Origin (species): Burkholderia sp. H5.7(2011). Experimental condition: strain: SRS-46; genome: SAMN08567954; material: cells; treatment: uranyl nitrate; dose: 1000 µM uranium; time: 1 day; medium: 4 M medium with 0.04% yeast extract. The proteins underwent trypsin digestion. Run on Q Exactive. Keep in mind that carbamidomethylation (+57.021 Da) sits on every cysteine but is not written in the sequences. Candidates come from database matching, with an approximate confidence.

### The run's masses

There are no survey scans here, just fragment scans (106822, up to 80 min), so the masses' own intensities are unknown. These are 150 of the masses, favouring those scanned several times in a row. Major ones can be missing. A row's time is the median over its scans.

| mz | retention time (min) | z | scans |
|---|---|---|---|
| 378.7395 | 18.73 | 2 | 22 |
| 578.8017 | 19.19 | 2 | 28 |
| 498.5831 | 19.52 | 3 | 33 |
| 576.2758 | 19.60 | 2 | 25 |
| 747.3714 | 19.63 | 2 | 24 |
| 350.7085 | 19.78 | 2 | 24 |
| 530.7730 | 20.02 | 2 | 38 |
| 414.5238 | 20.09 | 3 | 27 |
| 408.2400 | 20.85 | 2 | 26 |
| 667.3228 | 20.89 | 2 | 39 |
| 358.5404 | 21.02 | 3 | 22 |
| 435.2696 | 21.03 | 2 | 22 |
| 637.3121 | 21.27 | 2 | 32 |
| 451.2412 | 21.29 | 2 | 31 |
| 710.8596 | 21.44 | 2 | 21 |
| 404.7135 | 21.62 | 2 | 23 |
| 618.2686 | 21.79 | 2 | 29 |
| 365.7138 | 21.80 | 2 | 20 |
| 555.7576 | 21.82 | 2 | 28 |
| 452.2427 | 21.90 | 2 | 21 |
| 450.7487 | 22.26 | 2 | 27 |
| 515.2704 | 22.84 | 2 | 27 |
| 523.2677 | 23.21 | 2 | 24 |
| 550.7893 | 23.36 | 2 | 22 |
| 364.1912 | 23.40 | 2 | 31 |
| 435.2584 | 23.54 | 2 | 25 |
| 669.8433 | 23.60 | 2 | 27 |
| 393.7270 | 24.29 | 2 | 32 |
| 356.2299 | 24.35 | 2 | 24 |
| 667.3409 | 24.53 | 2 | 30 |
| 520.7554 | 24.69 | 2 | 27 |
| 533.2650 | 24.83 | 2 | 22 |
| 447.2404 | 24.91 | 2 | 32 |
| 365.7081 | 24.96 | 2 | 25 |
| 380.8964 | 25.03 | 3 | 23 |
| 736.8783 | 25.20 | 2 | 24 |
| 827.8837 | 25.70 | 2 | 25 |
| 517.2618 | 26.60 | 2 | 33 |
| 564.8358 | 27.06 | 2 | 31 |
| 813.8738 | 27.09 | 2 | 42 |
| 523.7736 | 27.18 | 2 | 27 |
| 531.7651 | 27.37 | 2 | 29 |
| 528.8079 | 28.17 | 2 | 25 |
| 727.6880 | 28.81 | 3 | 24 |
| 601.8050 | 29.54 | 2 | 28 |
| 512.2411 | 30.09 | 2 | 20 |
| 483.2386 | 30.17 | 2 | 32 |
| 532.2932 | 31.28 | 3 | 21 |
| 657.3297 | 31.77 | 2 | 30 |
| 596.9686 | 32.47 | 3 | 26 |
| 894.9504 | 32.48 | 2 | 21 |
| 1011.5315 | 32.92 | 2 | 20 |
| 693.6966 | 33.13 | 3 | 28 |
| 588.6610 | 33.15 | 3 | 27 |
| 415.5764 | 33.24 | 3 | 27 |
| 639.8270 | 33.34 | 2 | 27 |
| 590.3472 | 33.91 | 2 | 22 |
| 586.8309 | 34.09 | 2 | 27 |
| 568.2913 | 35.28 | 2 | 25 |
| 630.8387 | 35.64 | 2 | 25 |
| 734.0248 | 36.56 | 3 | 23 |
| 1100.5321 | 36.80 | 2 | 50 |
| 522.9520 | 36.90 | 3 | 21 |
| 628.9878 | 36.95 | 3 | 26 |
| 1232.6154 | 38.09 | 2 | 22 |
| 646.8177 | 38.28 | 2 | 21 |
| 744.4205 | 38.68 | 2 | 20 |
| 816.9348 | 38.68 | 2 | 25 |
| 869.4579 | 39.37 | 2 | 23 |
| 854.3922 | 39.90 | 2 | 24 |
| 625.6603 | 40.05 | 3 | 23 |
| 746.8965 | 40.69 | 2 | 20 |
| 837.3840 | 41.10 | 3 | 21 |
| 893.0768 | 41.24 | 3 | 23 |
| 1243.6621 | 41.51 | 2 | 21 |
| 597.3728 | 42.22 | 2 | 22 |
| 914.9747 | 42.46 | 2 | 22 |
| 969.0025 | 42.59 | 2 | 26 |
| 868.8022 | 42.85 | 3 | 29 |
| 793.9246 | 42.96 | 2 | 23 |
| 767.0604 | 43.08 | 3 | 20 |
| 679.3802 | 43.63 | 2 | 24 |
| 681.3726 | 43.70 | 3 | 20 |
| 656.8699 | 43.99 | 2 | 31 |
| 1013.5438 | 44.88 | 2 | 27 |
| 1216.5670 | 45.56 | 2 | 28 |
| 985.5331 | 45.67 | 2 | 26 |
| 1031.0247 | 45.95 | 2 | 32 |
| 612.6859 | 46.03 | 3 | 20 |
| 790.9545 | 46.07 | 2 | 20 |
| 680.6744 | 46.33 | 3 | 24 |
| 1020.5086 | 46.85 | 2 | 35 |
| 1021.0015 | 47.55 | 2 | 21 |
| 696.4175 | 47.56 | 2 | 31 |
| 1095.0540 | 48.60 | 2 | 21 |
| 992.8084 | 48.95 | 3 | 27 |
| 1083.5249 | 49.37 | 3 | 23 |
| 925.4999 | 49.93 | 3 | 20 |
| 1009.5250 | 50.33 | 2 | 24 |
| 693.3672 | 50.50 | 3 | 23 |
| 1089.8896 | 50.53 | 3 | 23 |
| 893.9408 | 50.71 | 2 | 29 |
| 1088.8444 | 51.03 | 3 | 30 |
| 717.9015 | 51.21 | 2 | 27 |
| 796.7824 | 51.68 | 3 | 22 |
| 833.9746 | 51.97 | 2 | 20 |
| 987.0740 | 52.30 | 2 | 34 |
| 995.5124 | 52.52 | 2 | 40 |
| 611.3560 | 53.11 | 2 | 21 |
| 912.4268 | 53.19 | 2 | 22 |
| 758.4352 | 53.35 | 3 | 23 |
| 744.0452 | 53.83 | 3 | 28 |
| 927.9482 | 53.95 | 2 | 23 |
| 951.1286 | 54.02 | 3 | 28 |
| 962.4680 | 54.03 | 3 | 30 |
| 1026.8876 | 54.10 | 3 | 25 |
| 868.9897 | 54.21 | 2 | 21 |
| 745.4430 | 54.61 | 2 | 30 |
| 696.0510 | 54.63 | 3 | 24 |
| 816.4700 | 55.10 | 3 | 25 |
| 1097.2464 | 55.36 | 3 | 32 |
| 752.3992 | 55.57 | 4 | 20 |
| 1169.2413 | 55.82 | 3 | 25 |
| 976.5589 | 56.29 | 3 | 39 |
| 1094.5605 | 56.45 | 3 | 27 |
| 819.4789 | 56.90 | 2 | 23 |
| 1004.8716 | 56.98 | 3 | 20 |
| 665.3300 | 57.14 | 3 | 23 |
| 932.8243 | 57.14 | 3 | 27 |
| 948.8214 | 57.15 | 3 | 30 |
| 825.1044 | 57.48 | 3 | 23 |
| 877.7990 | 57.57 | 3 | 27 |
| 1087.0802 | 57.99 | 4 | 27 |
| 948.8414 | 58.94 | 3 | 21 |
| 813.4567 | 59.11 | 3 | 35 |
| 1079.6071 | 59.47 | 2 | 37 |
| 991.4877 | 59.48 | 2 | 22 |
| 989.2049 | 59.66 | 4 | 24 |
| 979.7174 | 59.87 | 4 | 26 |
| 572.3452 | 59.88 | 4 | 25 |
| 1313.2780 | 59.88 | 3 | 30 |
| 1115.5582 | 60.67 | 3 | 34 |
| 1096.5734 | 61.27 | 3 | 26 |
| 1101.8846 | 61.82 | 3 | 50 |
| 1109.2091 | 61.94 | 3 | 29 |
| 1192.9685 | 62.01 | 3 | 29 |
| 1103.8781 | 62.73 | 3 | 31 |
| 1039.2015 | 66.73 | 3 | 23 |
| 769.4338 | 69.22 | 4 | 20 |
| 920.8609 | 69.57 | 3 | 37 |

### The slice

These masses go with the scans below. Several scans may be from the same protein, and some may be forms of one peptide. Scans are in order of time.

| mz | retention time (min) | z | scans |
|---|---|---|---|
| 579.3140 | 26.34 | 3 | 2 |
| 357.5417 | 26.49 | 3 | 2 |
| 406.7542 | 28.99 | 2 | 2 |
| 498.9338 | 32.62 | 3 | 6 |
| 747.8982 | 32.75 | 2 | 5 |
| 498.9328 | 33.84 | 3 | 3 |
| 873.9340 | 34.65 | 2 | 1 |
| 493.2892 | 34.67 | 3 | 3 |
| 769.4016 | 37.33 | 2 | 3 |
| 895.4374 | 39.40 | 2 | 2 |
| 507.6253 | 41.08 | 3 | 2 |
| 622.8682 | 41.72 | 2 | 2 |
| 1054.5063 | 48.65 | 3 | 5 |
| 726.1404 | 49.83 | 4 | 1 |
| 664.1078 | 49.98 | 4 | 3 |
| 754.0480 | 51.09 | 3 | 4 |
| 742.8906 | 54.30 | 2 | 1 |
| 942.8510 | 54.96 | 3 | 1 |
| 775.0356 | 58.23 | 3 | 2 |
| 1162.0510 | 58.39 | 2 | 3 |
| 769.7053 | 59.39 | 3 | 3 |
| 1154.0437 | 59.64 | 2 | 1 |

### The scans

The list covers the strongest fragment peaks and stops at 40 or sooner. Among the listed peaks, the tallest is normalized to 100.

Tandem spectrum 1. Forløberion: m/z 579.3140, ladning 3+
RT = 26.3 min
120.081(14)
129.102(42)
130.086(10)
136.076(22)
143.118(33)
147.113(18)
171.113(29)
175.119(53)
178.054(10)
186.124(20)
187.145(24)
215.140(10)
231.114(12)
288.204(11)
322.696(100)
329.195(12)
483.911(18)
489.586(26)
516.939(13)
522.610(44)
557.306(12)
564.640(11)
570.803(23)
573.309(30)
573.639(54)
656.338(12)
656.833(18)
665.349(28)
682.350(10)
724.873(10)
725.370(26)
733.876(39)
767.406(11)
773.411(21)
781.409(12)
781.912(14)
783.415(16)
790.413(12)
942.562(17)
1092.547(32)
Ranking:
1. GIVHSERTPDALRER	90%
Protein: Pirin (WK53_23595, A0AAW3NJZ2, Burkholderia ubonensis)
Interpreted peaks:
| m/z | ion |
|---|---|
| 322.696 | y5 2+ |
| 573.639 | parent-NH3 3+ |
| 175.119 | y1 |
| 522.610 | y13 3+ |
| 733.876 | y12 2+ |
| 143.118 | a2 |
| 1092.547 | b10 |
| 573.309 | parent-H2O 3+ |
| 171.113 | b2 |
| 665.349 | y11 2+ |
| 725.370 | y12-NH3 2+ |
| 489.586 | y12 3+ |
| 656.833 | y11-NH3 2+ |
| 783.415 | y13 2+ |
| 781.912 | b14 2+ isotope |
| 781.409 | b14 2+ |
| 656.338 | y11-H2O 2+ |
| 557.306 | y9 2+ |
| 682.350 | int(PDALRE) |
| 724.873 | y12-H2O 2+ |

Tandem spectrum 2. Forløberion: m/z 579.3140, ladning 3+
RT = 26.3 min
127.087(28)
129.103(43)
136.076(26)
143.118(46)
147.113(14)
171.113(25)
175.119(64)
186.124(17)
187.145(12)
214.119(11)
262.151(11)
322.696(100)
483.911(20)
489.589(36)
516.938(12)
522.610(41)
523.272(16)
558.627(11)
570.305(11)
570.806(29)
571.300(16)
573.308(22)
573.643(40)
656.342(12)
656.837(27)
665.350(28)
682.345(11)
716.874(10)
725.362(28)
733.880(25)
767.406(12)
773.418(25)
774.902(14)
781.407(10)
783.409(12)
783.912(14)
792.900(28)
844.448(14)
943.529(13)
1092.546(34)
Same precursor as scan 1 and at about the same time. Recurring here: scan 1's b14 2+, y1, y5 2+, y11 2+, y12 2+, y12 3+, y13 2+ and y13 3+.
Ranking:
1. GIVHSERTPDALRER	90%
Protein: Pirin (WK53_23595, A0AAW3NJZ2, Burkholderia ubonensis)
Interpreted peaks:
| m/z | ion |
|---|---|
| 322.696 | y5 2+ |
| 175.119 | y1 |
| 143.118 | a2 |
| 522.610 | y13 3+ |
| 573.643 | parent-NH3 3+ |
| 489.589 | y12 3+ |
| 1092.546 | b10 |
| 725.362 | y12-NH3 2+ |
| 665.350 | y11 2+ |
| 656.837 | y11-NH3 2+ |
| 733.880 | y12 2+ |
| 171.113 | b2 |
| 573.308 | parent-H2O 3+ |
| 774.902 | y13-NH3 2+ |
| 783.912 | y13 2+ isotope |
| 656.342 | y11-H2O 2+ |
| 783.409 | y13 2+ |
| 781.407 | b14 2+ |

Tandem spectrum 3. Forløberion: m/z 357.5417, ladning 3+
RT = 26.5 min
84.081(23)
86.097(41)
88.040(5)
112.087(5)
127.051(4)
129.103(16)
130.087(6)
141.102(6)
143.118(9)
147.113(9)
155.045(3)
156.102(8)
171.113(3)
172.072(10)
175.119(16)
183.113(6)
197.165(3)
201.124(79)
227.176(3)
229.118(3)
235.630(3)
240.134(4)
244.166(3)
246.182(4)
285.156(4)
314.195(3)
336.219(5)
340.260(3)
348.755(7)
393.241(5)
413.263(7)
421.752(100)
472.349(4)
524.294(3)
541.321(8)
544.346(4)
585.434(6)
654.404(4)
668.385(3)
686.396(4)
Ranking:
1. DIGNLQVRR	99%
Protein: Pirin (WK53_23595, A0AAW3NJZ2, Burkholderia ubonensis)
Interpreted peaks:
| m/z | ion |
|---|---|
| 421.752 | y7 2+ |
| 201.124 | a2 |
| 86.097 | Imm-L/I |
| 175.119 | y1 |
| 172.072 | int(GN) |
| 143.118 | int(IG-CO) |
| 541.321 | y4-NH3 |
| 413.263 | y3-NH3 |
| 88.040 | a1 |
| 393.241 | y6 2+ |
| 336.219 | y5 2+ |
| 112.087 | Imm-R-NH3 |
| 654.404 | y5-NH3 |
| 285.156 | int(IGN) |
| 229.118 | b2 |
| 171.113 | int(IG) |
| 314.195 | y2-NH3 |

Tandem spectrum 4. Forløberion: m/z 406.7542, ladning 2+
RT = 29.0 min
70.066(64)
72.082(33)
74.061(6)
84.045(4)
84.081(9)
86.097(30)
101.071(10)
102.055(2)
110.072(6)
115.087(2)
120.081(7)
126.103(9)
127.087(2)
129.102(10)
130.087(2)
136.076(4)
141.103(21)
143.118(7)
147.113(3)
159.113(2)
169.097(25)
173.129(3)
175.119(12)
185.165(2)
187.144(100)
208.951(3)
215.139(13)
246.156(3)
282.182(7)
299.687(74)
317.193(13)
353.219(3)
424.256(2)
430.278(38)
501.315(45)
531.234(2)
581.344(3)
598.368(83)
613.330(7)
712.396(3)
Ranking:
1. TLPALAAR	99%
Protein: Pirin (WK53_23595, A0AAW3NJZ2, Burkholderia ubonensis)
Interpreted peaks:
| m/z | ion |
|---|---|
| 187.144 | a2 |
| 598.368 | y6 |
| 299.687 | y6 2+ |
| 70.066 | Imm-P |
| 501.315 | y5 |
| 430.278 | y4 |
| 86.097 | Imm-L/I |
| 169.097 | int(PA) |
| 141.103 | int(PA-CO) |
| 215.139 | b2 |
| 317.193 | y3 |
| 175.119 | y1 |
| 282.182 | int(LPA) |
| 74.061 | a1 |
| 581.344 | y6-NH3 |
| 353.219 | int(PALA) |
| 246.156 | y2 |
| 424.256 | int(PALAA) |

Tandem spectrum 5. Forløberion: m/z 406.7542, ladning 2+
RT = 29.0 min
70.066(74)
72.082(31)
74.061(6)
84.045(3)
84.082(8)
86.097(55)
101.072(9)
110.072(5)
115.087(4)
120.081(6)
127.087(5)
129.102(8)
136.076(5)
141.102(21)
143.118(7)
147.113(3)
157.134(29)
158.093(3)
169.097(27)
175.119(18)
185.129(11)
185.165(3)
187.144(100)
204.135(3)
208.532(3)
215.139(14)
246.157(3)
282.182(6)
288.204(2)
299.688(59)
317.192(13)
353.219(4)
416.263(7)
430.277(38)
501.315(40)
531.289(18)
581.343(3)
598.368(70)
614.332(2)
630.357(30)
The same precursor as scan 4 and at about the same time. Shared peaks include that scan's b2, y1, y2, y3, y4, y5, y6 and y6 2+.
Ranking:
1. TLPALAAR	99%
Protein: Pirin (WK53_23595, A0AAW3NJZ2, Burkholderia ubonensis)
Interpreted peaks:
| m/z | ion |
|---|---|
| 187.144 | a2 |
| 70.066 | Imm-P |
| 598.368 | y6 |
| 299.688 | y6 2+ |
| 86.097 | Imm-L/I |
| 501.315 | y5 |
| 430.277 | y4 |
| 157.134 | int(AL-CO) |
| 169.097 | int(PA) |
| 141.102 | int(PA-CO) |
| 175.119 | y1 |
| 215.139 | b2 |
| 317.192 | y3 |
| 185.129 | int(AL) |
| 282.182 | int(LPA) |
| 74.061 | a1 |
| 353.219 | int(PALA) |
| 158.093 | y1-NH3 |
| 581.343 | y6-NH3 |
| 246.157 | y2 |

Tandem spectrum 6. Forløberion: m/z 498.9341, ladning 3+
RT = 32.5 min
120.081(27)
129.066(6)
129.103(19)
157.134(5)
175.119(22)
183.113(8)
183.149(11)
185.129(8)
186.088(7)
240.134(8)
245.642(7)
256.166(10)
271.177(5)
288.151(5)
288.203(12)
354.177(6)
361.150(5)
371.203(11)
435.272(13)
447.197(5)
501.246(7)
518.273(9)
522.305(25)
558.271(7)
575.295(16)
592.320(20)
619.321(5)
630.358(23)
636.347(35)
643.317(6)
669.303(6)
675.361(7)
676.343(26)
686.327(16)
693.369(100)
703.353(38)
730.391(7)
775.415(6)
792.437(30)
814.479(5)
Ranking:
1. KQNFGQVGNSFIR	99%
Protein: Chemical-damaging agent resistance protein C (WJ33_12095, A0A108JAL7, Burkholderia ubonensis)
Interpreted peaks:
| m/z | ion |
|---|---|
| 693.369 | y6 |
| 703.353 | b6 |
| 636.347 | y5 |
| 792.437 | y7 |
| 120.081 | b2-H2O 2+ |
| 676.343 | y6-NH3 |
| 522.305 | y4 |
| 175.119 | y1 |
| 575.295 | b5 |
| 686.327 | b6-NH3 |
| 435.272 | y3 |
| 288.203 | y2 |
| 371.203 | b3 |
| 518.273 | b4 |
| 240.134 | b2-NH3 |
| 558.271 | b5-NH3 |
| 186.088 | int(GQ) |
| 675.361 | y6-H2O |
| 501.246 | b4-NH3 |
| 354.177 | b3-NH3 |
| 775.415 | y7-NH3 |
| 288.151 | b5 2+ |
| 271.177 | y2-NH3 |
| 447.197 | int(QNFG) |
| 619.321 | y5-NH3 |

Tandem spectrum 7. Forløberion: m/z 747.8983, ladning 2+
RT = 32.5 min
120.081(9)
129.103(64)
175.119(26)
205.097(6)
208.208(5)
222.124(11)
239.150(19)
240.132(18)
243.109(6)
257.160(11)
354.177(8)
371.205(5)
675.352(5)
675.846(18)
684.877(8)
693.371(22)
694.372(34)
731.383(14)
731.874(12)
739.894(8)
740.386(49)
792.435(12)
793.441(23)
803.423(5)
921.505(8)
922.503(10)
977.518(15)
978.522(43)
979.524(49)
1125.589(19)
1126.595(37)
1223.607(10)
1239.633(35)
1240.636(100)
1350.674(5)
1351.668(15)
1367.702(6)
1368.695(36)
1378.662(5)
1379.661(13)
The same neutral mass as scan 6, in a different charge state and at about the same time. Shared peaks include that scan's b3, y1, y6 and y7.
Ranking:
1. KQNFGQVGNSFIR	99%
Protein: Chemical-damaging agent resistance protein C (WJ33_12095, A0A108JAL7, Burkholderia ubonensis)
Interpreted peaks:
| m/z | ion |
|---|---|
| 175.119 | y1 |
| 693.371 | y6 |
| 239.150 | b2-H2O |
| 240.132 | b2-NH3 |
| 977.518 | y9 |
| 792.435 | y7 |
| 257.160 | b2 |
| 120.081 | Imm-F |
| 354.177 | b3-NH3 |
| 675.352 | y6-H2O |
| 371.205 | b3 |

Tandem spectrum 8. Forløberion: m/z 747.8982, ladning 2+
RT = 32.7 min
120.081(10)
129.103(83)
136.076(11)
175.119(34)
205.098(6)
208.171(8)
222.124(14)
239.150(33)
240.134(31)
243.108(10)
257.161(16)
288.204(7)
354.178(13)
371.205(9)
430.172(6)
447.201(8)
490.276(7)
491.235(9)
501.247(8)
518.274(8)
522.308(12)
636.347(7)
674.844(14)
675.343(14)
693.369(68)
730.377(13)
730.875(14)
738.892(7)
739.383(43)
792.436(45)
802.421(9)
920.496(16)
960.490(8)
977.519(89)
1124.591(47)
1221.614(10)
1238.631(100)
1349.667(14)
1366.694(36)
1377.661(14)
The same precursor as scan 7 and at about the same time. Recurring here: that scan's b2, b3, y1, y6, y7 and y9.
Ranking:
1. KQNFGQVGNSFIR	99%
Protein: Chemical-damaging agent resistance protein C (WJ33_12095, A0A108JAL7, Burkholderia ubonensis)
Interpreted peaks:
| m/z | ion |
|---|---|
| 1238.631 | y11 |
| 977.519 | y9 |
| 693.369 | y6 |
| 1124.591 | y10 |
| 792.436 | y7 |
| 739.383 | parent-NH3 2+ |
| 1366.694 | y12 |
| 175.119 | y1 |
| 239.150 | b2-H2O |
| 240.134 | b2-NH3 |
| 920.496 | y8 |
| 257.161 | b2 |
| 675.343 | y12-H2O 2+ isotope |
| 674.844 | y12-H2O 2+ |
| 1349.667 | y12-NH3 |
| 354.178 | b3-NH3 |
| 522.308 | y4 |
| 243.108 | int(QN) |
| 1221.614 | y11-NH3 |
| 120.081 | Imm-F |
| 802.421 | b7 |
| 371.205 | b3 |
| 501.247 | b4-NH3 |
| 518.274 | b4 |
| 960.490 | y9-NH3 |
| 447.201 | int(QNFG) |
| 288.204 | y2 |
| 636.347 | y5 |
| 490.276 | a4 |
| 738.892 | parent-H2O 2+ |
| 205.098 | int(FG) |

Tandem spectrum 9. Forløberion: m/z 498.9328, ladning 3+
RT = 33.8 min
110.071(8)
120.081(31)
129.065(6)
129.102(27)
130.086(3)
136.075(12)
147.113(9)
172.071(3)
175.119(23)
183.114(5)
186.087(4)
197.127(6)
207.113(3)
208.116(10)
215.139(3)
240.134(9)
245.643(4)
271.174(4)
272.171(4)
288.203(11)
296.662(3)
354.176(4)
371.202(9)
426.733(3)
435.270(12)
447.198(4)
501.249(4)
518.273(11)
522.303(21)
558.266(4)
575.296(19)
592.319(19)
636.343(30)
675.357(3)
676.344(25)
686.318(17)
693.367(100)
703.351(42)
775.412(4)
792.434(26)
The same precursor as scan 6. The peaks in common include scan 6's b6, y1, y2, y3, y4, y5, y6 and y7.
Ranking:
1. KQNFGQVGNSFIR	99%
Protein: Chemical-damaging agent resistance protein C (WJ33_12095, A0A108JAL7, Burkholderia ubonensis)
Interpreted peaks:
| m/z | ion |
|---|---|
| 693.367 | y6 |
| 703.351 | b6 |
| 120.081 | b2-H2O 2+ |
| 636.343 | y5 |
| 792.434 | y7 |
| 676.344 | y6-NH3 |
| 175.119 | y1 |
| 522.303 | y4 |
| 575.296 | b5 |
| 686.318 | b6-NH3 |
| 435.270 | y3 |
| 518.273 | b4 |
| 288.203 | y2 |
| 371.202 | b3 |
| 240.134 | b2-NH3 |
| 186.087 | int(GQ) |
| 271.174 | y2-NH3 |
| 501.249 | b4-NH3 |
| 354.176 | b3-NH3 |
| 447.198 | int(QNFG) |
| 558.266 | b5-NH3 |
| 775.412 | y7-NH3 |
| 675.357 | y6-H2O |
| 172.071 | int(GN) |

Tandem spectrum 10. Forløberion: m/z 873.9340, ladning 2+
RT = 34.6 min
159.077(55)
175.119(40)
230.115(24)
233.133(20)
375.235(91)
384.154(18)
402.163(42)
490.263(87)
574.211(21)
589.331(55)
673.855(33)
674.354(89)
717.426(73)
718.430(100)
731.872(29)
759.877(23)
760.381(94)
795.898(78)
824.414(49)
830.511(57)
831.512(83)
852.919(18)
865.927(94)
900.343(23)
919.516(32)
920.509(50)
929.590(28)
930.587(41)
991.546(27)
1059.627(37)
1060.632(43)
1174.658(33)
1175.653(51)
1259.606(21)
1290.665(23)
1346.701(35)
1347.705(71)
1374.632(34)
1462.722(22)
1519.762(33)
Ranking:
1. TGAGDGDDEVIKVDLSR	99%
Protein: Chemical-damaging agent resistance protein C (WJ33_12095, A0A108JAL7, Burkholderia ubonensis)
Interpreted peaks:
| m/z | ion |
|---|---|
| 375.235 | y3 |
| 490.263 | y4 |
| 717.426 | y6 |
| 830.511 | y7 |
| 589.331 | y5 |
| 159.077 | b2 |
| 402.163 | b5 |
| 175.119 | y1 |
| 230.115 | b3 |
| 574.211 | b7 |
| 384.154 | b5-H2O |

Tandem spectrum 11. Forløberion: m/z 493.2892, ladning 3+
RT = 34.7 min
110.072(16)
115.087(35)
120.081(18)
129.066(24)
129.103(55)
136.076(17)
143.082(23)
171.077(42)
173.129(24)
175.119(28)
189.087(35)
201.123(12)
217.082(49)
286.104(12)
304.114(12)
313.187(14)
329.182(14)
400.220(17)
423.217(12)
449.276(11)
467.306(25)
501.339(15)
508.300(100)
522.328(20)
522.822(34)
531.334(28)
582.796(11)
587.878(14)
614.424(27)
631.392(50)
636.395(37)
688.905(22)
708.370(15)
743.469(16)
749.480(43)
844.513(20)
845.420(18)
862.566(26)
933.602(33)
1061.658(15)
Ranking:
1. TDSIQALLKPHVR	99%
Protein: Pirin (WK53_23595, A0AAW3NJZ2, Burkholderia ubonensis)
Interpreted peaks:
| m/z | ion |
|---|---|
| 508.300 | y4 |
| 631.392 | y11 2+ |
| 217.082 | b2 |
| 749.480 | y6 |
| 636.395 | y5 |
| 189.087 | a2 |
| 522.822 | y9-NH3 2+ |
| 933.602 | y8 |
| 531.334 | y9 2+ |
| 175.119 | y1 |
| 862.566 | y7 |
| 467.306 | y8 2+ |
| 173.129 | int(SI-CO) |
| 688.905 | y12 2+ |
| 400.220 | int(SIQA) |
| 110.072 | Imm-H |
| 1061.658 | y9 |
| 313.187 | int(IQA) |
| 587.878 | y10 2+ |
| 329.182 | int(SIQ) |
| 286.104 | b3-H2O |
| 304.114 | b3 |
| 201.123 | int(SI) |

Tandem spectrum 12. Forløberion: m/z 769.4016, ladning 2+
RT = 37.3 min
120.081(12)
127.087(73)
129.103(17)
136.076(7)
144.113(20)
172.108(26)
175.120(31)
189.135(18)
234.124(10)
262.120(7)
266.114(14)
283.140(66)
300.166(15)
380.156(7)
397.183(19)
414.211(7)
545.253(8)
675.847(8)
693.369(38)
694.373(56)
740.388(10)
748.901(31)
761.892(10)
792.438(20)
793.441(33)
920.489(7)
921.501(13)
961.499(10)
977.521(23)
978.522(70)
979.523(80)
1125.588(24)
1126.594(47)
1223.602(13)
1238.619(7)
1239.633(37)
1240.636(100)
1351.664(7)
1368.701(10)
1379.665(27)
Relative to scan 7, this peptide measures about 43.01 Da heavier. Recurring here: that scan's y1, y6, y7 and y9. Moved by the same mass: scan 7's b2 to 300.166, b3 to 414.211.
Ranking:
1. K(carb)QNFGQVGNSFIR	80%
2. (carb)-KQNFGQVGNSFIR	5%
The site of the modification is ambiguous.
Protein: Chemical-damaging agent resistance protein C (WJ33_12095, A0A108JAL7, Burkholderia ubonensis)
Interpreted peaks, taking the likeliest candidate:
| m/z | ion |
|---|---|
| 283.140 | b2-NH3 |
| 693.369 | y6 |
| 175.120 | y1 |
| 977.521 | y9 |
| 792.438 | y7 |
| 144.113 | a1 |
| 397.183 | b3-NH3 |
| 300.166 | b2 |
| 120.081 | Imm-F |
| 920.489 | y8 |
| 414.211 | b3 |
| 1238.619 | y11 |

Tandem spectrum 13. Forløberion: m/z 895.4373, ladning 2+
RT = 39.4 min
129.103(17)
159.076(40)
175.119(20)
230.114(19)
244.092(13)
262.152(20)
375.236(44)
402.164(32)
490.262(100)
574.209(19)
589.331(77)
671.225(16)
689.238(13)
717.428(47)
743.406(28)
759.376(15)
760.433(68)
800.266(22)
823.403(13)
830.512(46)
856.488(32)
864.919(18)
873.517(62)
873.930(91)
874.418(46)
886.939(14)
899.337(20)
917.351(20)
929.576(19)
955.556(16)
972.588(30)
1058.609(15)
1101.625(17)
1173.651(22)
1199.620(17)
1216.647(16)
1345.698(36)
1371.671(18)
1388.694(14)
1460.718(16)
Relative to scan 10, the neutral mass is about 43.01 Da heavier. The peaks in common include that scan's b2, b3, b5, b7, y1, y3, y4 and y5. Moved by the same mass: scan 10's y6 to 760.433, y7 to 873.517.
Ranking:
1. TGAGDGDDEVIK(carb)VDLSR	90%
Protein: Chemical-damaging agent resistance protein C (WJ33_12095, A0A108JAL7, Burkholderia ubonensis)
Interpreted peaks:
| m/z | ion |
|---|---|
| 490.262 | y4 |
| 589.331 | y5 |
| 760.433 | y6 |
| 873.517 | y7 |
| 375.236 | y3 |
| 159.076 | b2 |
| 856.488 | y7-NH3 |
| 402.164 | b5 |
| 972.588 | y8 |
| 743.406 | y6-NH3 |
| 800.266 | b9-H2O |
| 262.152 | y2 |
| 899.337 | b10-H2O |
| 917.351 | b10 |
| 175.119 | y1 |
| 230.114 | b3 |
| 574.209 | b7 |
| 1371.671 | y12-NH3 |
| 1101.625 | y9 |
| 1199.620 | y10-NH3 |
| 955.556 | y8-NH3 |
| 671.225 | b8-H2O |
| 1216.647 | y10 |
| 1388.694 | y12 |
| 244.092 | int(AGD) |
| 689.238 | b8 |

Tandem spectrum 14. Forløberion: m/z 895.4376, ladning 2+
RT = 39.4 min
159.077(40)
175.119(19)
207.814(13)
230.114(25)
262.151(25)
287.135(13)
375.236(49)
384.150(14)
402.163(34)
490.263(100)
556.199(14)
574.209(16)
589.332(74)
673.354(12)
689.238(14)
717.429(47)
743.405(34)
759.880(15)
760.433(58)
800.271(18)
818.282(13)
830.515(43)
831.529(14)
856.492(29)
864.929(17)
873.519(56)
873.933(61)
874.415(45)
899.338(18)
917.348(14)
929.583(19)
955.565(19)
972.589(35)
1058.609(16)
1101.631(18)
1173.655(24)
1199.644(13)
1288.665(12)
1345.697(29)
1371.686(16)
Same precursor as scan 13 and at about the same time. The peaks in common include scan 13's y2, y3, y4, y5, y6, y7, y8 and y9.
Ranking:
1. TGAGDGDDEVIK(carb)VDLSR	90%
Protein: Chemical-damaging agent resistance protein C (WJ33_12095, A0A108JAL7, Burkholderia ubonensis)
Interpreted peaks:
| m/z | ion |
|---|---|
| 490.263 | y4 |
| 589.332 | y5 |
| 760.433 | y6 |
| 873.519 | y7 |
| 375.236 | y3 |
| 159.077 | b2 |
| 972.589 | y8 |
| 743.405 | y6-NH3 |
| 402.163 | b5 |
| 856.492 | y7-NH3 |
| 262.151 | y2 |
| 230.114 | b3 |
| 175.119 | y1 |
| 955.565 | y8-NH3 |
| 899.338 | b10-H2O |
| 800.271 | b9-H2O |
| 1101.631 | y9 |
| 574.209 | b7 |
| 1371.686 | y12-NH3 |
| 556.199 | b7-H2O |
| 917.348 | b10 |
| 689.238 | b8 |
| 384.150 | b5-H2O |
| 287.135 | b4 |
| 818.282 | b9 |

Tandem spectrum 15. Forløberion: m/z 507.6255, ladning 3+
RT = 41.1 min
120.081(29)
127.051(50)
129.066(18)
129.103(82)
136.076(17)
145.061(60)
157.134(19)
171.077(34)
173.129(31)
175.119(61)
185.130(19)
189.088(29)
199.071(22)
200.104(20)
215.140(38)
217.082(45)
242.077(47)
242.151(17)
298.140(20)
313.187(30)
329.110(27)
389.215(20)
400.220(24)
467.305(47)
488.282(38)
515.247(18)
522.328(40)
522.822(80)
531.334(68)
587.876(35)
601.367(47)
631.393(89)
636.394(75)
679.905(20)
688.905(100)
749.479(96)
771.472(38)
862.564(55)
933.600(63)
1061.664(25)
Against scan 11, the neutral mass is about 43.01 Da heavier. Shared peaks include that scan's y7, y8, y8 2+, y9, y9 2+, y10 2+, y11 2+ and y12 2+.
Ranking:
1. (carb)-TDSIQALLKPHVR	90%
Protein: Pirin (WK53_23595, A0AAW3NJZ2, Burkholderia ubonensis)
Interpreted peaks:
| m/z | ion |
|---|---|
| 688.905 | y12 2+ |
| 749.479 | y6 |
| 631.393 | y11 2+ |
| 522.822 | y9-NH3 2+ |
| 636.394 | y5 |
| 531.334 | y9 2+ |
| 933.600 | y8 |
| 175.119 | y1 |
| 145.061 | b1 |
| 862.564 | y7 |
| 467.305 | y8 2+ |
| 242.077 | b2-H2O |
| 587.876 | y10 2+ |
| 313.187 | int(IQA) |
| 329.110 | b3-H2O |
| 1061.664 | y9 |
| 400.220 | int(SIQA) |
| 679.905 | y12-H2O 2+ |
| 200.104 | int(QA) |
| 157.134 | int(AL-CO) |
| 185.130 | int(AL) |
| 242.151 | int(IQ) |

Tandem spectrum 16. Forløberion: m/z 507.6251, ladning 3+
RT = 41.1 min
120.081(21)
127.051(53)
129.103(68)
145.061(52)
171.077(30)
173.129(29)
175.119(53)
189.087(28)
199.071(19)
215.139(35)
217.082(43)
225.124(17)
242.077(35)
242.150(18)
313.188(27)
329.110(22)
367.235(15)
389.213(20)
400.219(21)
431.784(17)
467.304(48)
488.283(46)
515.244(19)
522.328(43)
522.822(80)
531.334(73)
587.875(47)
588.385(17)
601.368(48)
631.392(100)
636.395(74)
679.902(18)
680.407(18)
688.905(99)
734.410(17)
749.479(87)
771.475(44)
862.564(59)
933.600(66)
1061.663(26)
The same precursor as scan 15 and at about the same time. The peaks in common include scan 15's y7, y8, y8 2+, y9, y9 2+, y10 2+, y11 2+ and y12 2+.
Ranking:
1. (carb)-TDSIQALLKPHVR	90%
Protein: Pirin (WK53_23595, A0AAW3NJZ2, Burkholderia ubonensis)
Interpreted peaks:
| m/z | ion |
|---|---|
| 631.392 | y11 2+ |
| 688.905 | y12 2+ |
| 749.479 | y6 |
| 522.822 | y9-NH3 2+ |
| 636.395 | y5 |
| 531.334 | y9 2+ |
| 933.600 | y8 |
| 862.564 | y7 |
| 175.119 | y1 |
| 145.061 | b1 |
| 467.304 | y8 2+ |
| 587.875 | y10 2+ |
| 242.077 | b2-H2O |
| 313.188 | int(IQA) |
| 1061.663 | y9 |
| 329.110 | b3-H2O |
| 400.219 | int(SIQA) |
| 242.150 | int(IQ) |
| 680.407 | y12-H2O 2+ isotope |
| 679.902 | y12-H2O 2+ |
| 431.784 | y7 2+ |

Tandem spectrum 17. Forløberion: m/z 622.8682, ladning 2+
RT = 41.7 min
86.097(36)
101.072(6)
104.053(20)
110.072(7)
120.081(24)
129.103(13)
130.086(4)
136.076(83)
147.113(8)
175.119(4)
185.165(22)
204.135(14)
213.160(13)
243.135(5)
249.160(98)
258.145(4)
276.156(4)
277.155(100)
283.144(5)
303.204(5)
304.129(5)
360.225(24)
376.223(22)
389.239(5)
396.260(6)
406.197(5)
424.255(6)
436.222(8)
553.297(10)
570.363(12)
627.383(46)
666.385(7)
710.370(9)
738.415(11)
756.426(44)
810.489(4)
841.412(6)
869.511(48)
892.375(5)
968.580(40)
Ranking:
1. YLVIEGPIGVGK	99%
Protein: Deoxynucleoside kinase (JAO13_13010, A0A1I0ILE5, Burkholderia cepacia)
Interpreted peaks:
| m/z | ion |
|---|---|
| 277.155 | b2 |
| 249.160 | a2 |
| 136.076 | Imm-Y |
| 869.511 | y9 |
| 627.383 | y7 |
| 756.426 | y8 |
| 968.580 | y10 |
| 86.097 | Imm-L/I |
| 360.225 | y4 |
| 185.165 | int(LV-CO) |
| 376.223 | b3 |
| 204.135 | y2 |
| 129.103 | y1-H2O |
| 213.160 | int(LV) |
| 570.363 | y6 |
| 738.415 | y8-H2O |
| 147.113 | y1 |
| 424.255 | int(PIGVG) |
| 303.204 | y3 |
| 243.135 | int(IE) |
| 130.086 | y1-NH3 |

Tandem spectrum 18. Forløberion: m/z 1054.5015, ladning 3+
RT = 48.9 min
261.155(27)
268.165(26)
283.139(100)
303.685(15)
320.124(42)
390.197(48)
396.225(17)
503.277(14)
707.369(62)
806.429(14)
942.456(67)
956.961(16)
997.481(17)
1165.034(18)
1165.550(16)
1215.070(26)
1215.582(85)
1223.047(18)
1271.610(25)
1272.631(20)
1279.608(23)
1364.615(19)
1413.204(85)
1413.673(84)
Ranking: unknown

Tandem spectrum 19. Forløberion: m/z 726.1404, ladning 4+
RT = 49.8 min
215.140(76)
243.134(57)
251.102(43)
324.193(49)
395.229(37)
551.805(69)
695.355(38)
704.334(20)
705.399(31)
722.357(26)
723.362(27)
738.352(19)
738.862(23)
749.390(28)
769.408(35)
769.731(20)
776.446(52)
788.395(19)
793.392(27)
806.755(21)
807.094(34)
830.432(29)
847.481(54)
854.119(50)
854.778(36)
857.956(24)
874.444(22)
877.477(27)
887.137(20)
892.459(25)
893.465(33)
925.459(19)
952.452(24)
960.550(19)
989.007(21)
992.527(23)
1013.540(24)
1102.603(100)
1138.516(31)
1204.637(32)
Ranking: no confident match

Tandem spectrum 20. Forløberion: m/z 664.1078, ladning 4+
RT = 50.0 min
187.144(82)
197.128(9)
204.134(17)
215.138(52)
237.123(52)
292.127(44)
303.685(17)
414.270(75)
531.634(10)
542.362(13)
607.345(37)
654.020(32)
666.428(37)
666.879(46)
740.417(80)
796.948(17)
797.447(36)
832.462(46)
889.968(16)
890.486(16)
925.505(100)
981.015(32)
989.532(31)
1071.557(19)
Ranking: unidentified

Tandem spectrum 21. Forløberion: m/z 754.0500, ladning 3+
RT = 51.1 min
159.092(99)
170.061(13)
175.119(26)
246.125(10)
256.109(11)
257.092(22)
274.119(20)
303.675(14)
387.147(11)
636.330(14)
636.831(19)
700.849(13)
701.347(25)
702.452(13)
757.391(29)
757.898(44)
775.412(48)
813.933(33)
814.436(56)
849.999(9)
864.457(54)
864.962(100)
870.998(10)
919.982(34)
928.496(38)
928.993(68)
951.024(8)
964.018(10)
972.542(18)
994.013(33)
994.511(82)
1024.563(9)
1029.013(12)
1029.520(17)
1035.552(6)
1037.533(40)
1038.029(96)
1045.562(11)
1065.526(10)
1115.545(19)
Ranking:
1. WSMQTLLERPQDNPFLER	99%
Protein: Deoxynucleoside kinase (JAO13_13010, A0A1I0ILE5, Burkholderia cepacia)
Interpreted peaks:
| m/z | ion |
|---|---|
| 864.962 | y14 2+ isotope |
| 159.092 | Imm-W |
| 1038.029 | y17 2+ isotope |
| 928.993 | y15 2+ isotope |
| 814.436 | y13 2+ isotope |
| 864.457 | y14 2+ |
| 775.412 | y6 |
| 757.898 | y12 2+ isotope |
| 1037.533 | y17 2+ |
| 928.496 | y15 2+ |
| 919.982 | y15-NH3 2+ |
| 813.933 | y13 2+ |
| 994.013 | y16 2+ |
| 757.391 | y12 2+ |
| 175.119 | y1 |
| 274.119 | b2 |
| 1115.545 | y9 |
| 636.831 | y10 2+ isotope |
| 1029.520 | y17-NH3 2+ isotope |
| 636.330 | y10 2+ |
| 700.849 | y11 2+ |
| 1029.013 | y17-NH3 2+ |
| 256.109 | b2-H2O |
| 387.147 | b3-H2O |
| 246.125 | a2 |

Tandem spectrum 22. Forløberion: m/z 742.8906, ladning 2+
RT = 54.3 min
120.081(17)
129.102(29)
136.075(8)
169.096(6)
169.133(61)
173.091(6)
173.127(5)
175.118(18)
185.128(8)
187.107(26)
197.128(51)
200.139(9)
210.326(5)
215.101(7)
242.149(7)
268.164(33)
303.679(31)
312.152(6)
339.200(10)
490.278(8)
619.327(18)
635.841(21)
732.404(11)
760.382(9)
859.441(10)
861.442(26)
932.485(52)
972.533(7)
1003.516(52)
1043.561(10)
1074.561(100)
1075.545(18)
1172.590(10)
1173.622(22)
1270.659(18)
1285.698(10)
Ranking:
1. DVPVAAAEIEALMR	99%
Protein: Xaa-Pro aminopeptidase (WJ96_31810, A0AAW3N1A2, Burkholderia ubonensis)
Interpreted peaks:
| m/z | ion |
|---|---|
| 1074.561 | y10 |
| 169.133 | int(VP-CO) |
| 932.485 | y8 |
| 1003.516 | y9 |
| 197.128 | int(VP) |
| 268.164 | int(PVA) |
| 861.442 | y7 |
| 187.107 | a2 |
| 1173.622 | y11 |
| 635.841 | y12 2+ |
| 175.118 | y1 |
| 619.327 | y5 |
| 732.404 | y6 |
| 339.200 | int(PVAA) |
| 490.278 | y4 |
| 185.128 | int(AL) |
| 242.149 | int(VAA) |
| 215.101 | b2 |
| 312.152 | b3 |

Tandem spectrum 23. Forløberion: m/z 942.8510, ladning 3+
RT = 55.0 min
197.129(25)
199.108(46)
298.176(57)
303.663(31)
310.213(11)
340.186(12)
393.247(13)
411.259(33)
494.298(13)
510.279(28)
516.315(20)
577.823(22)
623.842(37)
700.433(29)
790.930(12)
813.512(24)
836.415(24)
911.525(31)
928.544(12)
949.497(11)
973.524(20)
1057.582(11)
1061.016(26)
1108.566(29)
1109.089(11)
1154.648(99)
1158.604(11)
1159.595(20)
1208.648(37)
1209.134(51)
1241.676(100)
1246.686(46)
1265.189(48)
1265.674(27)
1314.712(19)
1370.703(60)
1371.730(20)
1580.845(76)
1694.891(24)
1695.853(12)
Ranking:
1. TPVLTVAAEHLNPLDSPEDLALLIER	90%
Protein: a variant or close relative of Deoxynucleoside kinase (JAO13_13010, A0A1I0ILE5, Burkholderia cepacia)
Interpreted peaks:
| m/z | ion |
|---|---|
| 1580.845 | y14 |
| 1370.703 | y12 |
| 298.176 | b3 |
| 1265.189 | y23 2+ |
| 199.108 | b2 |
| 1246.686 | b12 |
| 1208.648 | y22 2+ |
| 623.842 | b12 2+ |
| 411.259 | b4 |
| 1108.566 | y20 2+ |
| 510.279 | b10 2+ |
| 197.129 | int(PV) |
| 1694.891 | y15 |
| 1314.712 | y24 2+ |
| 393.247 | b4-H2O |
| 494.298 | b5-H2O |
| 790.930 | y14 2+ |
| 310.213 | int(PVL) |

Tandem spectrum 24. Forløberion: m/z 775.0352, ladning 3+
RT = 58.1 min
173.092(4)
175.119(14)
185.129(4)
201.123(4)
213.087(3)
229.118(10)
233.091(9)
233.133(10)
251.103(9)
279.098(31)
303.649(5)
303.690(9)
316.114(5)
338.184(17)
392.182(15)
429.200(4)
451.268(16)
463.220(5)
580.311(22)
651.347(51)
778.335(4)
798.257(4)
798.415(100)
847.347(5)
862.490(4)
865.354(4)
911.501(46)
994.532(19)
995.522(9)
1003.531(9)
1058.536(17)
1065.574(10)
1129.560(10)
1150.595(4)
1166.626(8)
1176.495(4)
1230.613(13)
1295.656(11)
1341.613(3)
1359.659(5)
Ranking:
1. YDLAEDASVETAM(ox)IFAELYR	99%
Protein: Chemical-damaging agent resistance protein C (WJ33_12095, A0A108JAL7, Burkholderia ubonensis)
Interpreted peaks:
| m/z | ion |
|---|---|
| 798.415 | y6 |
| 651.347 | y5 |
| 911.501 | y7 |
| 279.098 | b2 |
| 580.311 | y4 |
| 994.532 | y8-CH4SO |
| 1058.536 | y8 |
| 338.184 | y2 |
| 451.268 | y3 |
| 392.182 | b3 |
| 175.119 | y1 |
| 1230.613 | y10 |
| 229.118 | int(DL) |
| 1129.560 | y9 |
| 1065.574 | y9-CH4SO |
| 251.103 | a2 |
| 1166.626 | y10-CH4SO |
| 847.347 | b8-H2O |
| 316.114 | int(AED) |
| 1359.659 | y11 |
| 463.220 | b4 |
| 201.123 | int(DL-CO) |
| 778.335 | b7 |
| 185.129 | int(LA) |
| 429.200 | int(DLAE) |
| 173.092 | int(TA) |
| 865.354 | b8 |
| 1176.495 | b11-H2O |

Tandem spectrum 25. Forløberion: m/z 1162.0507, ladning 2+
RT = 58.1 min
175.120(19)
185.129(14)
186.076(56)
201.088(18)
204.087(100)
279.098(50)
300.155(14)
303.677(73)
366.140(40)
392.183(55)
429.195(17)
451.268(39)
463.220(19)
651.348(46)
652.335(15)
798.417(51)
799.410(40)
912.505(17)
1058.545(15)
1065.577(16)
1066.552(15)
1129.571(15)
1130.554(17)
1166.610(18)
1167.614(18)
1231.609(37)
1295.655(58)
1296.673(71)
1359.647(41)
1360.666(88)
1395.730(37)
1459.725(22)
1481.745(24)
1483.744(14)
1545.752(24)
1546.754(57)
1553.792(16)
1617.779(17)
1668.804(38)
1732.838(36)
Same neutral mass as scan 24, in a different charge state and at about the same time. Shared peaks include that scan's b3, b4, y1, y3, y5, y6, y8 and y9.
Ranking:
1. YDLAEDASVETAM(ox)IFAELYR	99%
Protein: Chemical-damaging agent resistance protein C (WJ33_12095, A0A108JAL7, Burkholderia ubonensis)
Interpreted peaks:
| m/z | ion |
|---|---|
| 392.183 | b3 |
| 798.417 | y6 |
| 279.098 | b2 |
| 651.348 | y5 |
| 451.268 | y3 |
| 1545.752 | y13 |
| 175.120 | y1 |
| 463.220 | b4 |
| 1065.577 | y9-CH4SO |
| 1129.571 | y9 |
| 1058.545 | y8 |
| 300.155 | int(DLA) |

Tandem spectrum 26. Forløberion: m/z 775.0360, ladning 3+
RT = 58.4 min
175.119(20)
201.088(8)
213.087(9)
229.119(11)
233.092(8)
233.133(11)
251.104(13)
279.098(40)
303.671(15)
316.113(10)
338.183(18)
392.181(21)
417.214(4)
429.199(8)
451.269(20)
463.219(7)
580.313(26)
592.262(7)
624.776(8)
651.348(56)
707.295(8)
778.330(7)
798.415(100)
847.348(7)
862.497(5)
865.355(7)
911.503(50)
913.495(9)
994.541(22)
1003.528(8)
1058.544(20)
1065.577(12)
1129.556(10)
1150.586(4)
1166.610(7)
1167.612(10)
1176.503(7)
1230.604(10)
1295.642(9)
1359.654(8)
Same neutral mass as scan 25, in a different charge state and at about the same time. The peaks in common include that scan's b3, b4, y1, y3, y5, y6, y8 and y9.
Ranking:
1. YDLAEDASVETAM(ox)IFAELYR	99%
Protein: Chemical-damaging agent resistance protein C (WJ33_12095, A0A108JAL7, Burkholderia ubonensis)
Interpreted peaks:
| m/z | ion |
|---|---|
| 798.415 | y6 |
| 651.348 | y5 |
| 911.503 | y7 |
| 279.098 | b2 |
| 580.313 | y4 |
| 994.541 | y8-CH4SO |
| 392.181 | b3 |
| 451.269 | y3 |
| 175.119 | y1 |
| 1058.544 | y8 |
| 338.183 | y2 |
| 251.104 | a2 |
| 1065.577 | y9-CH4SO |
| 229.119 | int(DL) |
| 1129.556 | y9 |
| 1230.604 | y10 |
| 316.113 | int(AED) |
| 1359.654 | y11 |
| 707.295 | b6 |
| 429.199 | int(DLAE) |
| 201.088 | int(AE) |
| 847.348 | b8-H2O |
| 592.262 | b5 |
| 865.355 | b8 |
| 778.330 | b7 |
| 1176.503 | b11-H2O |
| 463.219 | b4 |

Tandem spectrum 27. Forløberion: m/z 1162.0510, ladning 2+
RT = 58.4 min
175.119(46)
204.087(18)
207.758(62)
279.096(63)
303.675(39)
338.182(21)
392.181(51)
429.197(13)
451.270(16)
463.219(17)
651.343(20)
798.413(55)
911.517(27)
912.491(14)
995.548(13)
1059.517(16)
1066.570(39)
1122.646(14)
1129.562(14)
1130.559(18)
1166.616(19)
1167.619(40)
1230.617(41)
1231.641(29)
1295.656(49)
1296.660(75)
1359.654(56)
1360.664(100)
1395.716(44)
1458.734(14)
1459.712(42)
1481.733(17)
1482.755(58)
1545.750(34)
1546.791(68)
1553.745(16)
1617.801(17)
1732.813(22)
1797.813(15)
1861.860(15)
The same precursor as scan 25 and at about the same time. The peaks in common include that scan's b3, b4, y1, y3, y5, y6, y9 and y13.
Ranking:
1. YDLAEDASVETAM(ox)IFAELYR	99%
Protein: Chemical-damaging agent resistance protein C (WJ33_12095, A0A108JAL7, Burkholderia ubonensis)
Interpreted peaks:
| m/z | ion |
|---|---|
| 1296.660 | y11-CH4SO isotope |
| 279.096 | b2 |
| 1359.654 | y11 |
| 798.413 | y6 |
| 392.181 | b3 |
| 1295.656 | y11-CH4SO |
| 175.119 | y1 |
| 1230.617 | y10 |
| 1545.750 | y13 |
| 911.517 | y7 |
| 338.182 | y2 |
| 651.343 | y5 |
| 1166.616 | y10-CH4SO |
| 1130.559 | y9 isotope |
| 463.219 | b4 |
| 451.270 | y3 |
| 1129.562 | y9 |
| 1458.734 | y12 |
| 429.197 | int(DLAE) |

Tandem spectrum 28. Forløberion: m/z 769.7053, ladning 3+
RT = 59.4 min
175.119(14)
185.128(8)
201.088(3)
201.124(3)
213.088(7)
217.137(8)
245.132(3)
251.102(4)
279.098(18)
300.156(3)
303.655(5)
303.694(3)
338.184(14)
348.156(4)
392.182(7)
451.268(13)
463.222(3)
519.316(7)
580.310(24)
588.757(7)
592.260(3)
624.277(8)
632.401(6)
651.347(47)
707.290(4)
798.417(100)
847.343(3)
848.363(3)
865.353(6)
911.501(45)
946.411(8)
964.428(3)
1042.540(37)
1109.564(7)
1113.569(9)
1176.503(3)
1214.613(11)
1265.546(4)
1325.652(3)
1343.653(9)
Against scan 24, the neutral mass is about 15.99 Da lighter. Recurring here: scan 24's b8, y1, y2, y3, y4, y5, y6 and y7. Moved by the same mass: that scan's y8 to 1042.540, y9 to 1113.569.
Ranking:
1. YDLAEDASVETAMIFAELYR	99%
Protein: Chemical-damaging agent resistance protein C (WJ33_12095, A0A108JAL7, Burkholderia ubonensis)
Interpreted peaks:
| m/z | ion |
|---|---|
| 798.417 | y6 |
| 651.347 | y5 |
| 911.501 | y7 |
| 1042.540 | y8 |
| 580.310 | y4 |
| 279.098 | b2 |
| 338.184 | y2 |
| 175.119 | y1 |
| 451.268 | y3 |
| 1113.569 | y9 |
| 946.411 | b9-H2O |
| 217.137 | int(MI-CO) |
| 185.128 | int(LA) |
| 392.182 | b3 |
| 865.353 | b8 |
| 707.290 | b6 |
| 251.102 | a2 |
| 348.156 | int(FAE) |
| 1265.546 | b12 |
| 463.222 | b4 |
| 1176.503 | b11-H2O |
| 847.343 | b8-H2O |
| 1325.652 | y11-H2O |
| 592.260 | b5 |
| 245.132 | int(MI) |
| 300.156 | int(DLA) |
| 964.428 | b9 |
| 201.088 | int(AE) |

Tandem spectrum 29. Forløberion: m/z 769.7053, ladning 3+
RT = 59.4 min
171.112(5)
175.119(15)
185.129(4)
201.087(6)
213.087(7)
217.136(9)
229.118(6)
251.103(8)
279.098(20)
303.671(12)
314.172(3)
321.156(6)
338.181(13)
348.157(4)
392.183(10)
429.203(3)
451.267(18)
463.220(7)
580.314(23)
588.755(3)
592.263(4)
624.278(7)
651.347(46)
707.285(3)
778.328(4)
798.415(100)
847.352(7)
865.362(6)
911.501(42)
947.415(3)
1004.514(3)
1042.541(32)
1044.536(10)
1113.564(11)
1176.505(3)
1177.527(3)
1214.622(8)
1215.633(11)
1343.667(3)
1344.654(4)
Same precursor as scan 28 and at about the same time. Recurring here: scan 28's y1, y2, y3, y4, y5, y6, y7 and y8.
Ranking:
1. YDLAEDASVETAMIFAELYR	99%
Protein: Chemical-damaging agent resistance protein C (WJ33_12095, A0A108JAL7, Burkholderia ubonensis)
Interpreted peaks:
| m/z | ion |
|---|---|
| 798.415 | y6 |
| 651.347 | y5 |
| 911.501 | y7 |
| 1042.541 | y8 |
| 580.314 | y4 |
| 279.098 | b2 |
| 451.267 | y3 |
| 175.119 | y1 |
| 338.181 | y2 |
| 1215.633 | y10 isotope |
| 392.183 | b3 |
| 1214.622 | y10 |
| 251.103 | a2 |
| 463.220 | b4 |
| 847.352 | b8-H2O |
| 321.156 | y2-NH3 |
| 865.362 | b8 |
| 201.087 | int(AE) |
| 229.118 | int(DL) |
| 348.157 | int(FAE) |
| 592.263 | b5 |
| 778.328 | b7 |
| 185.129 | int(LA) |
| 1343.667 | y11 |
| 707.285 | b6 |
| 1176.505 | b11-H2O |
| 314.172 | int(LAE) |

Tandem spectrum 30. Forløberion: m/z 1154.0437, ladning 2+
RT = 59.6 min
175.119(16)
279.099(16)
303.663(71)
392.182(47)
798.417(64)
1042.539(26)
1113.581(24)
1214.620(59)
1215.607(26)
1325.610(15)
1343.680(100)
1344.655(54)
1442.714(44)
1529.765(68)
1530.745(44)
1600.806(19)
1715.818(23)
Same neutral mass as scan 28, at another charge and at about the same time. Shared peaks include that scan's b2, b3, y1, y6, y8 and y9.
Ranking:
1. YDLAEDASVETAMIFAELYR	99%
Protein: Chemical-damaging agent resistance protein C (WJ33_12095, A0A108JAL7, Burkholderia ubonensis)
Interpreted peaks:
| m/z | ion |
|---|---|
| 1343.680 | y11 |
| 1529.765 | y13 |
| 798.417 | y6 |
| 1214.620 | y10 |
| 392.182 | b3 |
| 1442.714 | y12 |
| 1042.539 | y8 |
| 1113.581 | y9 |
| 1715.818 | y15 |
| 1600.806 | y14 |
| 279.099 | b2 |
| 175.119 | y1 |

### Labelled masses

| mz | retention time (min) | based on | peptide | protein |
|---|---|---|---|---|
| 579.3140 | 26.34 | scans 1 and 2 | GIVHSERTPDALRER | Pirin (A0AAW3NJZ2) |
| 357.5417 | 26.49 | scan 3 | DIGNLQVRR | Pirin (A0AAW3NJZ2) |
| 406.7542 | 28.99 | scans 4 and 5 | TLPALAAR | Pirin (A0AAW3NJZ2) |
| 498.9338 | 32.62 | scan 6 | KQNFGQVGNSFIR | Chemical-damaging agent resistance protein C (A0A108JAL7) |
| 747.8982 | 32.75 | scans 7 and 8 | KQNFGQVGNSFIR | Chemical-damaging agent resistance protein C (A0A108JAL7) |
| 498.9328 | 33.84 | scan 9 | KQNFGQVGNSFIR | Chemical-damaging agent resistance protein C (A0A108JAL7) |
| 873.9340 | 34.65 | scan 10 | TGAGDGDDEVIKVDLSR | Chemical-damaging agent resistance protein C (A0A108JAL7) |
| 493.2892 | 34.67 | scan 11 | TDSIQALLKPHVR | Pirin (A0AAW3NJZ2) |
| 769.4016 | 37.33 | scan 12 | K(carb)QNFGQVGNSFIR (site uncertain) | Chemical-damaging agent resistance protein C (A0A108JAL7) |
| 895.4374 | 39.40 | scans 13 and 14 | TGAGDGDDEVIK(carb)VDLSR | Chemical-damaging agent resistance protein C (A0A108JAL7) |
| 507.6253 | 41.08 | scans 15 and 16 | (carb)-TDSIQALLKPHVR | Pirin (A0AAW3NJZ2) |
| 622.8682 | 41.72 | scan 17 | YLVIEGPIGVGK | Deoxynucleoside kinase (A0A1I0ILE5) |
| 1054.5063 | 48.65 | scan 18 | unassigned | - |
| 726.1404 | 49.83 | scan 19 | unassigned | - |
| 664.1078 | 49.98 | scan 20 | unassigned | - |
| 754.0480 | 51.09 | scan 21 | WSMQTLLERPQDNPFLER | Deoxynucleoside kinase (A0A1I0ILE5) |
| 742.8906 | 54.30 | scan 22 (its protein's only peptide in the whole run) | DVPVAAAEIEALMR | Xaa-Pro aminopeptidase (A0AAW3N1A2) (rests on one peptide) |
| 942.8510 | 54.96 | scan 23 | TPVLTVAAEHLNPLDSPEDLALLIER | a variant or close relative of Deoxynucleoside kinase (A0A1I0ILE5) |
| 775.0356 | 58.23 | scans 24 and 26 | YDLAEDASVETAM(ox)IFAELYR | Chemical-damaging agent resistance protein C (A0A108JAL7) |
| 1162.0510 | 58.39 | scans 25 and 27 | YDLAEDASVETAM(ox)IFAELYR | Chemical-damaging agent resistance protein C (A0A108JAL7) |
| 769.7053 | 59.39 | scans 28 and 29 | YDLAEDASVETAMIFAELYR | Chemical-damaging agent resistance protein C (A0A108JAL7) |
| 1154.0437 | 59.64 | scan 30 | YDLAEDASVETAMIFAELYR | Chemical-damaging agent resistance protein C (A0A108JAL7) |

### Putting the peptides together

- Scans 1, 2, 3, 4, 5, 11, 15 and 16: 4 peptides of Pirin (WK53_23595, A0AAW3NJZ2, Burkholderia ubonensis). These scans cover residues 2-31 and 99-113 of its 293 residues.
- Scans 6, 7, 8, 9, 10, 12, 13, 14, 24, 25, 26, 27, 28, 29 and 30: 3 peptides of Chemical-damaging agent resistance protein C (WJ33_12095, A0A108JAL7, Burkholderia ubonensis). These scans cover residues 81-97, 118-130 and 143-162 of its 191 residues.
- Scans 17, 21 and 23: 3 peptides of Deoxynucleoside kinase (JAO13_13010, A0A1I0ILE5, Burkholderia cepacia) or of its close relatives.